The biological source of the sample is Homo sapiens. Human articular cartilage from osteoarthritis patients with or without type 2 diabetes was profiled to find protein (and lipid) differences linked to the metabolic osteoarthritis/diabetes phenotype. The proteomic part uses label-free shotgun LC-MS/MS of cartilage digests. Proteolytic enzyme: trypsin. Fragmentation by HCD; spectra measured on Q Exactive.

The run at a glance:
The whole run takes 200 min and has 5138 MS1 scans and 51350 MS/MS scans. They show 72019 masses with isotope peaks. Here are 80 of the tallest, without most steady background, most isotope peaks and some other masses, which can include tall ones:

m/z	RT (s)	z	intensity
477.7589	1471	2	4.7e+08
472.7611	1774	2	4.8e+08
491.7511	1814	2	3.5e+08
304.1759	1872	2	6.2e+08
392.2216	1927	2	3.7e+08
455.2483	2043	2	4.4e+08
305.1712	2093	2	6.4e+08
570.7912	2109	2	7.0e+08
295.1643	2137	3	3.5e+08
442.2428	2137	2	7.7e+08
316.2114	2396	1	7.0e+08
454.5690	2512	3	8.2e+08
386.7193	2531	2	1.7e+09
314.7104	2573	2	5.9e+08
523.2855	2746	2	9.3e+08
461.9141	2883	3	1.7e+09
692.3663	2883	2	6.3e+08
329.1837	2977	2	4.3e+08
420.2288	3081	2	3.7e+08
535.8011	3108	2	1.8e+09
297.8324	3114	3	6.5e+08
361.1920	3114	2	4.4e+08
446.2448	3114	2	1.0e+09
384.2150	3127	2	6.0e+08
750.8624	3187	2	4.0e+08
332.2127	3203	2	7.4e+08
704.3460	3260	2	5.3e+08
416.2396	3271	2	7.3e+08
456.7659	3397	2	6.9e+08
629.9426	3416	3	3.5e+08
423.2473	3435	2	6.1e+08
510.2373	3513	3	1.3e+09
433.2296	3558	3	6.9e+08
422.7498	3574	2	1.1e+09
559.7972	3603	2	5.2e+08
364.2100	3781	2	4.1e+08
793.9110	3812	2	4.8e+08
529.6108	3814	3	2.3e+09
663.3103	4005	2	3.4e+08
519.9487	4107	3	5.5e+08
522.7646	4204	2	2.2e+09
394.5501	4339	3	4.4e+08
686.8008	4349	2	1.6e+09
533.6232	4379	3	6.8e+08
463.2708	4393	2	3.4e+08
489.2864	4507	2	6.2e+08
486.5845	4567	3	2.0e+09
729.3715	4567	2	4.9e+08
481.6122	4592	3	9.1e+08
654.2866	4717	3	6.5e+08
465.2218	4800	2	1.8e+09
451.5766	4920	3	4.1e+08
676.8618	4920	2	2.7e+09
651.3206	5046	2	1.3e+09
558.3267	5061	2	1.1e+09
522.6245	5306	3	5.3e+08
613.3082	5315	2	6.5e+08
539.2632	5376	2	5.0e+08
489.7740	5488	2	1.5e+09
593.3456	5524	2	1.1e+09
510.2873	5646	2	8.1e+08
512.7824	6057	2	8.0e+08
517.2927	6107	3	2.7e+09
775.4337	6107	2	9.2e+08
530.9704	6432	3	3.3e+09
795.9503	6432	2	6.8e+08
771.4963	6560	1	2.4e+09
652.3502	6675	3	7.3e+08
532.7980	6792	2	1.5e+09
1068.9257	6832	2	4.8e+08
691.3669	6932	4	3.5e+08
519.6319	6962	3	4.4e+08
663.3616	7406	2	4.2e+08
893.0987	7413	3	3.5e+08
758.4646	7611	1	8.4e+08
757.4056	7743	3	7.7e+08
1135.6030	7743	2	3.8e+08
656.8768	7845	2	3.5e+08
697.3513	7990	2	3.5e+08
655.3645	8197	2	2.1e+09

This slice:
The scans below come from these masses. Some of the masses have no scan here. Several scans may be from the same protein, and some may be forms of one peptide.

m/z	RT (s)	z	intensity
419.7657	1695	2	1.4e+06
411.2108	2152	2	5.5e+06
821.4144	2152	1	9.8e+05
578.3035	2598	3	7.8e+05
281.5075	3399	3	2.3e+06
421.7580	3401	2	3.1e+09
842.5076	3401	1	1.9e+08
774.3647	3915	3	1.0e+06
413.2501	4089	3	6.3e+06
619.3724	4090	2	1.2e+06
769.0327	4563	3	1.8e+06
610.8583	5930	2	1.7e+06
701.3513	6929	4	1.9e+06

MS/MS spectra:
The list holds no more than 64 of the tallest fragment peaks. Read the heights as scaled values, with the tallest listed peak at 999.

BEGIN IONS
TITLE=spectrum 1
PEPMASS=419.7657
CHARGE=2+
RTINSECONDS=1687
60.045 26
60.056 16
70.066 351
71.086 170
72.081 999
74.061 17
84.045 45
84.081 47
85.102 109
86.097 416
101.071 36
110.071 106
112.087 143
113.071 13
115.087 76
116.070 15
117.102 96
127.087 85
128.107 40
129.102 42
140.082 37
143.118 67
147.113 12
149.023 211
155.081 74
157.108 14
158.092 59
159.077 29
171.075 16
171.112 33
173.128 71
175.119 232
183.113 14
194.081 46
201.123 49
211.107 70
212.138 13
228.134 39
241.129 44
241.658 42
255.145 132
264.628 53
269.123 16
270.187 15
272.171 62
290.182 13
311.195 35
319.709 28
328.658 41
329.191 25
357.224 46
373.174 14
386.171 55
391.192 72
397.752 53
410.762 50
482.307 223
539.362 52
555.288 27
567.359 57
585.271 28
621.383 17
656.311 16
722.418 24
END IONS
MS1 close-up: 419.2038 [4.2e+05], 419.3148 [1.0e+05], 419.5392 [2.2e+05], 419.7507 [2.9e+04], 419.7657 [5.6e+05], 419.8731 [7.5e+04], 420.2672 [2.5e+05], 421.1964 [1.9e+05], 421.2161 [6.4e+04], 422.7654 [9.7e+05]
Leading candidate: VTRPLPR (0.80)
From: Collagen alpha-2(XI) chain (COL11A2, P13942), if the peptide is right
Assignments: P immonium at 70.066 | V immonium at 72.081 | T immonium at 74.061 | L/I immonium at 86.097 | R-NH3 immonium at 112.087 | y1-H2O at 157.108 | y1-NH3 at 158.092 | a2 at 173.128 | y1 at 175.119 | b2-H2O at 183.113 | b2 at 201.123 | y4++ at 241.658 | y2-NH3 at 255.145 | y2 at 272.171 | y5-NH3++ at 311.195 | y5++ at 319.709 | b3 at 357.224 | precursor-H2O++ at 410.762 | y4 at 482.307 | a5 at 539.362 | b5 at 567.359 | y5-NH3 at 621.383

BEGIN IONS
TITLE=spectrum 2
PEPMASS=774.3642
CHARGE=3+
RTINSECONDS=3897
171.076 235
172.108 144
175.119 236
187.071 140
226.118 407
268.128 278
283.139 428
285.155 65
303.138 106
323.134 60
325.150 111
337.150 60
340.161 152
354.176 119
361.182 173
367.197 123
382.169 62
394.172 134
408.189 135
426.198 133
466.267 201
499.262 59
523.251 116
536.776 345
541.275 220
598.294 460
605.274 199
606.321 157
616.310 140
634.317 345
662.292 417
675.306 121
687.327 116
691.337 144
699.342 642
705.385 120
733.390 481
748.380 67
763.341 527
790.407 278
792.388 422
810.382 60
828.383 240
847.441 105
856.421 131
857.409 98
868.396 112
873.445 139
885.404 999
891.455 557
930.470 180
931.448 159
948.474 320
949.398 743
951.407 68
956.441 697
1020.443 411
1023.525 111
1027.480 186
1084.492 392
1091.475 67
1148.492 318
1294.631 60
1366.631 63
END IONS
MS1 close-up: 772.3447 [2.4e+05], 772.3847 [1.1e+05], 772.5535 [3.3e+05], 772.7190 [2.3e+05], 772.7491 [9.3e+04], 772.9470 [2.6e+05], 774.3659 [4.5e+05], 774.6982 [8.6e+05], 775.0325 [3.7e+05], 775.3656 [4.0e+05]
Leading candidate: TGPP(ox)GPP(ox)GVVGPQGAAGETGPM(ox)GER (0.40); TGPP(ox)GPP(ox)GVVGPQGAAGETGP(ox)MGER (0.25)
The peaks do not settle the modification site.
From: Collagen alpha-2(XI) chain (COL11A2, P13942), if the peptide is right
Assignments, assuming the first: y1 at 175.119 | internal-GPP(ox) at 268.128 | internal-GPQ at 283.139 | y5++ at 303.138 | y6-NH3++ at 323.134 | internal-GPP(ox)G at 325.150 | internal-GPQG at 340.161 | internal-PQGA at 354.176 | y3 at 361.182 | internal-PP(ox)GV at 367.197 | y7++ at 382.169 | b5-H2O at 408.189 | b5 at 426.198 | internal-PP(ox)GVV at 466.267 | b6 at 523.251 | y5-CH4SO at 541.275 | y6-CH4SO at 598.294 | y5 at 605.274 | y6 at 662.292 | b8-H2O at 675.306 | y7-CH4SO at 699.342 | y7 at 763.341 | b9 at 792.388 | y8-CH4SO at 828.383 | b10-H2O at 873.445 | y9-CH4SO at 885.404 | b10 at 891.455 | b11-H2O at 930.470 | b11 at 948.474 | y9 at 949.398 | y10-CH4SO at 956.441 | y10 at 1020.443 | y11-CH4SO at 1027.480 | y11 at 1091.475 | y12 at 1148.492 | y15-CH4SO at 1366.631

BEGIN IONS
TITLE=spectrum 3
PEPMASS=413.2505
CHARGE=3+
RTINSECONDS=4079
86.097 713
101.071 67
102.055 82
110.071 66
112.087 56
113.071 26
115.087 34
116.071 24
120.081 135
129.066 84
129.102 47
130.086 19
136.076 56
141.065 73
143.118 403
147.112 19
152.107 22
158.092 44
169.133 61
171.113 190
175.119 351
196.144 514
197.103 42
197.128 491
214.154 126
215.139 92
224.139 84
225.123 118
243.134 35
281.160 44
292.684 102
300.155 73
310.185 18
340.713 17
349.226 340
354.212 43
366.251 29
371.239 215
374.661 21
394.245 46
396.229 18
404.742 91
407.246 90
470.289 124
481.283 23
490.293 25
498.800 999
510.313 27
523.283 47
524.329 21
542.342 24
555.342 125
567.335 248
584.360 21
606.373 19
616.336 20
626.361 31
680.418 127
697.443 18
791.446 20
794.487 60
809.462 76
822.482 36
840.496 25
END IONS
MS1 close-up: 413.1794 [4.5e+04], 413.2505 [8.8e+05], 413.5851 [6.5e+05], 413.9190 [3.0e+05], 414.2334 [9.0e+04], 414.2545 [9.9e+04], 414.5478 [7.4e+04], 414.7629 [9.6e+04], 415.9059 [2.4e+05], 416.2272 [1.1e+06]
Leading candidate: QLGLELGRPVR (0.99)
From: Collagen alpha-2(XI) chain (COL11A2, P13942)
Assignments: L/I immonium at 86.097 | a1 at 101.071 | E immonium at 102.055 | R-NH3 immonium at 112.087 | internal-LG-CO at 143.118 | y1-NH3 at 158.092 | internal-PV-CO at 169.133 | internal-LG at 171.113 | y1 at 175.119 | internal-PV at 197.128 | a2 at 214.154 | internal-LE-CO at 215.139 | b2-H2O at 224.139 | b2-NH3 at 225.123 | internal-LE at 243.134 | b3-H2O at 281.160 | y5++ at 292.684 | internal-GLE at 300.155 | y6-NH3++ at 340.713 | y6++ at 349.226 | y3-NH3 at 354.212 | y3 at 371.239 | b4-H2O at 394.245 | y7-H2O++ at 404.742 | precursor-H2O+++ at 407.246 | y8++ at 470.289 | y9++ at 498.800 | y4-NH3 at 510.313 | b5-H2O at 523.283 | y10++ at 555.342 | y5-NH3 at 567.335 | y5 at 584.360 | y6-NH3 at 680.418 | y6 at 697.443 | y7-NH3 at 809.462

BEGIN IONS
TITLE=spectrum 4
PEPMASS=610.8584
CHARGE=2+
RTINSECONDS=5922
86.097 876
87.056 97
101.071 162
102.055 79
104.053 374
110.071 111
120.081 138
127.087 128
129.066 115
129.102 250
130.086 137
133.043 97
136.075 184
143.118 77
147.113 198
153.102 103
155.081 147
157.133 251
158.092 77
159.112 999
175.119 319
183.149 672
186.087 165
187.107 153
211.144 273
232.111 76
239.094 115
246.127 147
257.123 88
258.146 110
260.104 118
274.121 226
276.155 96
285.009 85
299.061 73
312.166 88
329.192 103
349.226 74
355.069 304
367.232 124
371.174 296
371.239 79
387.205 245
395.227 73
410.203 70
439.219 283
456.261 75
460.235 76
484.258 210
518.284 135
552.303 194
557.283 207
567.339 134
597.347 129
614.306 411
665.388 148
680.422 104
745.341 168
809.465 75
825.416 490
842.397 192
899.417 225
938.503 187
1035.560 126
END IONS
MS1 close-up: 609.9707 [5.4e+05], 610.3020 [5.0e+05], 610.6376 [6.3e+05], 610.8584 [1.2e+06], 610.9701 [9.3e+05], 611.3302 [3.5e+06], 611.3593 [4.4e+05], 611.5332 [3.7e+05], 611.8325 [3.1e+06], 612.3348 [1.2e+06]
Compared with scan 3, this peptide measures about 17.03 Da lighter. The peaks in common include scan 3's y1, y3 and y6++.
Leading candidate: (pyro)-QLGLELGRPVR (0.90)
From: Collagen alpha-2(XI) chain (COL11A2, P13942)
Assignments: L/I immonium at 86.097 | Q immonium at 101.071 | E immonium at 102.055 | y1-NH3 at 158.092 | y1 at 175.119 | y6++ at 349.226 | a4 at 367.232 | y3 at 371.239 | b4 at 395.227 | y5-NH3 at 567.339 | y6-NH3 at 680.422 | y7-NH3 at 809.465
Further peaks fit a co-eluting peptide: SVPLC(cam)ILYEK/2 at m/z 611.33, with y1 at 147.113 | b2 at 187.107 | y2 at 276.155 | y3 at 439.219 | y4 at 552.303 | y5 at 665.388 | y6 at 825.416 | y7 at 938.503 | y8 at 1035.560

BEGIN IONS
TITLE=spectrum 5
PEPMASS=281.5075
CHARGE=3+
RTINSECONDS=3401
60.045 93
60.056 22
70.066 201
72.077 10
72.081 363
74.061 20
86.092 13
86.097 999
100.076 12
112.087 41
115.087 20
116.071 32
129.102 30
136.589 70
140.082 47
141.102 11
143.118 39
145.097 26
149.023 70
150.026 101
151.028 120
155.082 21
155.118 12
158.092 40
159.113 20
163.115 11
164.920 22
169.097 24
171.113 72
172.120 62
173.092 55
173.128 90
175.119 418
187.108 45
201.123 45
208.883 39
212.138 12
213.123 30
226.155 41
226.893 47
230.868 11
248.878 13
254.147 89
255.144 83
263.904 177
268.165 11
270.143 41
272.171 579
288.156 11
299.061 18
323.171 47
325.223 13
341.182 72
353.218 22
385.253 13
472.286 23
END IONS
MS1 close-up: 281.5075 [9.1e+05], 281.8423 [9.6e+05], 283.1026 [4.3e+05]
Leading candidate: VATVSLPR (0.95)
From: Trypsin (P00761, Sus scrofa), a common contaminant
Assignments: S immonium at 60.045 | P immonium at 70.066 | V immonium at 72.081 | T immonium at 74.061 | L/I immonium at 86.097 | R-NH3 immonium at 112.087 | y2++ at 136.589 | a2 at 143.118 | internal-AT-CO at 145.097 | internal-AT-H2O at 155.082 | y1-NH3 at 158.092 | internal-VS-CO at 159.113 | internal-VS-H2O at 169.097 | b2 at 171.113 | internal-AT at 173.092 | internal-TV-CO at 173.128 | y1 at 175.119 | internal-VS at 187.108 | internal-TV at 201.123 | b3-H2O at 254.147 | y2-NH3 at 255.144 | internal-TVS-H2O at 270.143 | y2 at 272.171 | internal-TVS at 288.156 | b4-H2O at 353.218 | y3 at 385.253 | y4 at 472.286

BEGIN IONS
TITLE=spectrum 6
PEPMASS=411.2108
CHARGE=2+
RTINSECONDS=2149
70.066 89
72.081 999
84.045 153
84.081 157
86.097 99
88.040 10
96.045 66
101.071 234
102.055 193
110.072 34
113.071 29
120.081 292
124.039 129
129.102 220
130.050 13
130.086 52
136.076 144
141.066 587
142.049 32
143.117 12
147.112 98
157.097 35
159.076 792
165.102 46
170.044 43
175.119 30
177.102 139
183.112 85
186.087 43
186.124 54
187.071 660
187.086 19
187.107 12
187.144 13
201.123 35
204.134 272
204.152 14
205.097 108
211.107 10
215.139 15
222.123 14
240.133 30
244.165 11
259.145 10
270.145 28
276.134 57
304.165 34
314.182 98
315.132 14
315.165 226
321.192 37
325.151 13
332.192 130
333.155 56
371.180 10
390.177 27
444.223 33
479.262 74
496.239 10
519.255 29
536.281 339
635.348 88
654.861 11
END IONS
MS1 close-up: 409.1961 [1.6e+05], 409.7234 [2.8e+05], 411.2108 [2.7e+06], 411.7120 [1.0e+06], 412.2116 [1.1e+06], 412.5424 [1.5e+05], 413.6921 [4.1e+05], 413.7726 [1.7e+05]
Leading candidate: GEVGFQGK (0.99)
From: Collagen alpha-2(XI) chain (COL11A2, P13942)
Assignments: V immonium at 72.081 | E-H2O immonium at 84.045 | K-NH3 immonium at 84.081 | Q immonium at 101.071 | E immonium at 102.055 | F immonium at 120.081 | y1-H2O at 129.102 | y1-NH3 at 130.086 | y1 at 147.112 | internal-VG at 157.097 | a2 at 159.076 | internal-GF-CO at 177.102 | internal-QG at 186.087 | y2-H2O at 186.124 | b2 at 187.071 | y2-NH3 at 187.107 | y2 at 204.134 | internal-GF at 205.097 | y4++ at 240.133 | internal-FQ at 276.134 | internal-VGF at 304.165 | y3-H2O at 314.182 | y3-NH3 at 315.165 | b4-H2O at 325.151 | y3 at 332.192 | internal-GFQ at 333.155 | internal-GFQG at 390.177 | y4 at 479.262 | y5-NH3 at 519.255 | y5 at 536.281 | y6 at 635.348

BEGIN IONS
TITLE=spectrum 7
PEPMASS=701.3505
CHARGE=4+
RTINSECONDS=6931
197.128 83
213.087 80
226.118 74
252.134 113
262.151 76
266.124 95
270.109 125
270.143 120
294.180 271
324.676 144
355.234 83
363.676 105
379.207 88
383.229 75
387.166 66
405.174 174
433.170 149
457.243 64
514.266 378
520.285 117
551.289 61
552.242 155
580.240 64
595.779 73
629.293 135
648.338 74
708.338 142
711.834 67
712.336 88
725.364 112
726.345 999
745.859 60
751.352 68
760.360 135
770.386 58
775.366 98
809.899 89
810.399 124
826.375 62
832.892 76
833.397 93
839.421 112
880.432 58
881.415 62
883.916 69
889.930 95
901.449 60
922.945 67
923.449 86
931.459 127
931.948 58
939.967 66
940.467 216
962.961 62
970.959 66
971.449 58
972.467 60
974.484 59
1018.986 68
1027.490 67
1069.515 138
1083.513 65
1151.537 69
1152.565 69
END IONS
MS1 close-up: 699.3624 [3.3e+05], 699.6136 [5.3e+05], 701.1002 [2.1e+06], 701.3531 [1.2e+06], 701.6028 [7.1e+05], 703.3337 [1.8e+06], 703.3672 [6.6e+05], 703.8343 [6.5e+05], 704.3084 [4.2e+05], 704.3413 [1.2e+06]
Leading candidate: AGLPGSDGAPGPPGTSLMLPFRFGSGGGDK with an M+2 precursor (0.50)
From: Collagen alpha-2(XI) chain (COL11A2, P13942), if the peptide is right
Assignments: b9-H2O at 708.338 | b9 at 726.345 | b11 at 880.432 | y10 at 1027.490

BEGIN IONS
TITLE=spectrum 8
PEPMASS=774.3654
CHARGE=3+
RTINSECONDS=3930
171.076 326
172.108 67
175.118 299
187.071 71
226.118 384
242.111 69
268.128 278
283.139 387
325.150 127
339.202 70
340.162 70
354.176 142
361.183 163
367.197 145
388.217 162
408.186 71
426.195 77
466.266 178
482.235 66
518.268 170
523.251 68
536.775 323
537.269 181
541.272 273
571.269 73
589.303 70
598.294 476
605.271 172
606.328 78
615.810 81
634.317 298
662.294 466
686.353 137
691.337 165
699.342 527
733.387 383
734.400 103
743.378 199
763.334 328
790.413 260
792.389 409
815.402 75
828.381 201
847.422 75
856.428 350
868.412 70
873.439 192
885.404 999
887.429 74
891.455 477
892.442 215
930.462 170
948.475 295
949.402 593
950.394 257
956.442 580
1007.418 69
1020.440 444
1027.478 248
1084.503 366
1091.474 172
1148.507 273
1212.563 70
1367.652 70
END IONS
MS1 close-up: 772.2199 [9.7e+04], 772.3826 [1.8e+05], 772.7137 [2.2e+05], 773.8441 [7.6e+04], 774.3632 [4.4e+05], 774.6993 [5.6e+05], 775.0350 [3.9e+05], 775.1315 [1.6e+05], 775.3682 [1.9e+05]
Leading candidate: TGPP(ox)GPP(ox)GVVGPQGAAGETGPM(ox)GER (0.40); TGPP(ox)GPP(ox)GVVGPQGAAGETGP(ox)MGER (0.25)
The peaks do not settle the modification site.
From: Collagen alpha-2(XI) chain (COL11A2, P13942), if the peptide is right
Assignments, assuming the first: y1 at 175.118 | internal-GPP(ox) at 268.128 | internal-GPQ at 283.139 | internal-GPP(ox)G at 325.150 | internal-GPQG at 340.162 | internal-PQGA at 354.176 | y3 at 361.183 | internal-PP(ox)GV at 367.197 | b5-H2O at 408.186 | b5 at 426.195 | internal-PP(ox)GVV at 466.266 | internal-PQGAAG at 482.235 | b6 at 523.251 | internal-P(ox)GPP(ox)GV at 537.269 | y5-CH4SO at 541.272 | y6-CH4SO at 598.294 | y5 at 605.271 | y6 at 662.294 | y7-CH4SO at 699.342 | y7 at 763.334 | b9 at 792.389 | y8-CH4SO at 828.381 | b10-H2O at 873.439 | y9-CH4SO at 885.404 | b10 at 891.455 | b11-H2O at 930.462 | b11 at 948.475 | y9 at 949.402 | y10-CH4SO at 956.442 | y10 at 1020.440 | y11-CH4SO at 1027.478 | y12-CH4SO at 1084.503 | y11 at 1091.474 | y12 at 1148.507 | y13-CH4SO at 1212.563

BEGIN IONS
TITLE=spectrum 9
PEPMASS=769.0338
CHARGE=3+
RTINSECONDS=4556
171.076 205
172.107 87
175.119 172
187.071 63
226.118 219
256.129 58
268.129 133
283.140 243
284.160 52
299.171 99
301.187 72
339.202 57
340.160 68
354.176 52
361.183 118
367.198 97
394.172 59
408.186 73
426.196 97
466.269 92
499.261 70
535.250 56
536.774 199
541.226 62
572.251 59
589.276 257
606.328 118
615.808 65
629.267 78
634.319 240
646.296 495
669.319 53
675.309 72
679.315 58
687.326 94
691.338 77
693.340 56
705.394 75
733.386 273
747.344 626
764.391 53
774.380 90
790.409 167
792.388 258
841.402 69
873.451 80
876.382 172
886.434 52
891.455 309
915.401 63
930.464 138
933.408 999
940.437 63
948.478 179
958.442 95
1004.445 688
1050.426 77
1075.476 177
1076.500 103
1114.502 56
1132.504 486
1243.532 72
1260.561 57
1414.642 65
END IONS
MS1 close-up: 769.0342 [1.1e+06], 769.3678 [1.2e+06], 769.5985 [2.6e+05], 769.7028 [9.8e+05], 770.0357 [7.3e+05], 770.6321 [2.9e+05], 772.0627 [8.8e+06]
Leading candidate: TGPP(ox)GPP(ox)GVVGPQGAAGETGPMGER (0.70)
From: Collagen alpha-2(XI) chain (COL11A2, P13942), if the peptide is right
Assignments: internal-P(ox)G at 171.076 | y1 at 175.119 | internal-GE at 187.071 | internal-PQ at 226.118 | b3 at 256.129 | internal-GPP(ox) at 268.129 | internal-GPQ at 283.140 | internal-GPQG at 340.160 | internal-PQGA at 354.176 | y3 at 361.183 | internal-PP(ox)GV at 367.198 | b5-H2O at 408.186 | b5 at 426.196 | internal-PP(ox)GVV at 466.269 | internal-PP(ox)GPP(ox)G at 535.250 | y5-NH3 at 572.251 | y5 at 589.276 | y6-NH3 at 629.267 | y6 at 646.296 | b8-H2O at 675.309 | y14++ at 679.315 | y7 at 747.344 | a9 at 764.391 | b9-H2O at 774.380 | b9 at 792.388 | b10-H2O at 873.451 | y8 at 876.382 | b10 at 891.455 | y9-H2O at 915.401 | b11-H2O at 930.464 | y9 at 933.408 | b11 at 948.478 | y10 at 1004.445 | y11 at 1075.476 | y12-H2O at 1114.502 | y12 at 1132.504 | y13-NH3 at 1243.532 | y13 at 1260.561 | y15 at 1414.642

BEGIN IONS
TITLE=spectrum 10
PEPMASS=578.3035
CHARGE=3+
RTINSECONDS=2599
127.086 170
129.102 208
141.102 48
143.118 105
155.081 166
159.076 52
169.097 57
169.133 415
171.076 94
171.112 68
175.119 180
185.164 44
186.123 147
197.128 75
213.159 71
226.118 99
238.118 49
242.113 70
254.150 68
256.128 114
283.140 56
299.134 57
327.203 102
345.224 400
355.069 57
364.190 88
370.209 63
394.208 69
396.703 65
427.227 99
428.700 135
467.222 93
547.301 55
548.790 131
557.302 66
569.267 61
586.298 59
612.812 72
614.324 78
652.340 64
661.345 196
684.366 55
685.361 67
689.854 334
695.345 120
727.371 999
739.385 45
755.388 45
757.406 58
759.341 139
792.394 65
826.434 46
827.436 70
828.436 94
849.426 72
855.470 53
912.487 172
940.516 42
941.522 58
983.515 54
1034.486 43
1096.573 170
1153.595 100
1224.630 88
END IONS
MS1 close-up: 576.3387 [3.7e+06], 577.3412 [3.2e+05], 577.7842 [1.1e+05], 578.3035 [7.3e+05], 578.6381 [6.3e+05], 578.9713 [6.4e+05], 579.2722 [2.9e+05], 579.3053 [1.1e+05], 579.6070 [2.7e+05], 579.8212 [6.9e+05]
Leading candidate: TGPVGPAGP(ox)AGKP(ox)GPDGLR (0.75)
From: Collagen alpha-2(XI) chain (COL11A2, P13942), if the peptide is right
Assignments: internal-GP-CO at 127.086 | internal-PA-CO at 141.102 | internal-GL-CO at 143.118 | internal-GP at 155.081 | b2 at 159.076 | internal-PA at 169.097 | internal-PV-CO at 169.133 | internal-GP(ox) at 171.076 | internal-GL at 171.112 | y1 at 175.119 | internal-GK at 186.123 | internal-PV at 197.128 | internal-GPA at 226.118 | b3-H2O at 238.118 | internal-AGP(ox) at 242.113 | internal-GPV at 254.150 | b3 at 256.128 | internal-GPAG at 283.140 | internal-GP(ox)AG at 299.134 | y3 at 345.224 | y7++ at 364.190 | internal-P(ox)AGK at 370.209 | b5-H2O at 394.208 | internal-PAGP(ox)AG at 467.222 | y11++ at 548.790 | y5 at 557.302 | y13++ at 612.812 | y6 at 614.324 | y14-H2O++ at 652.340 | y14++ at 661.345 | y15++ at 689.854 | y7 at 727.371 | y16++ at 739.385 | y8 at 855.470 | y9 at 912.487 | y11 at 1096.573 | y12 at 1153.595 | y13 at 1224.630

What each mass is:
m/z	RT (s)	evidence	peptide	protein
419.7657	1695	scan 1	VTRPLPR (uncertain)	COL11A2, if the peptide is right
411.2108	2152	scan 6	GEVGFQGK	COL11A2
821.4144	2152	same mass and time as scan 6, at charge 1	GEVGFQGK	COL11A2
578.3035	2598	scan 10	TGPVGPAGP(ox)AGKP(ox)GPDGLR (uncertain)	COL11A2, if the peptide is right
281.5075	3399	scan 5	VATVSLPR	Trypsin (P00761) of Sus scrofa, a contaminant
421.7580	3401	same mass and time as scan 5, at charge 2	VATVSLPR	Trypsin (P00761) of Sus scrofa, a contaminant
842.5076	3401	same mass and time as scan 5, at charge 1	VATVSLPR	Trypsin (P00761) of Sus scrofa, a contaminant
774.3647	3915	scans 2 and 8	TGPP(ox)GPP(ox)GVVGPQGAAGETGPM(ox)GER (only a guess)	COL11A2, if the peptide is right
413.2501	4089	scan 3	QLGLELGRPVR	COL11A2
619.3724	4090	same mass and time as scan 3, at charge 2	QLGLELGRPVR	COL11A2
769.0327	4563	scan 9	TGPP(ox)GPP(ox)GVVGPQGAAGETGPMGER (uncertain)	COL11A2, if the peptide is right
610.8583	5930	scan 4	(pyro)-QLGLELGRPVR	COL11A2
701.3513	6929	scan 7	AGLPGSDGAPGPPGTSLMLPFRFGSGGGDK with an M+2 precursor (uncertain)	COL11A2, if the peptide is right

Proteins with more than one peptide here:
- Scans 3, 4 and 6: 2 peptides of Collagen alpha-2(XI) chain (COL11A2, P13942). These scans cover residues 111-121 and 910-917 of its 1736 residues. Scans 1, 2, 7, 8, 9 and 10 may belong here too.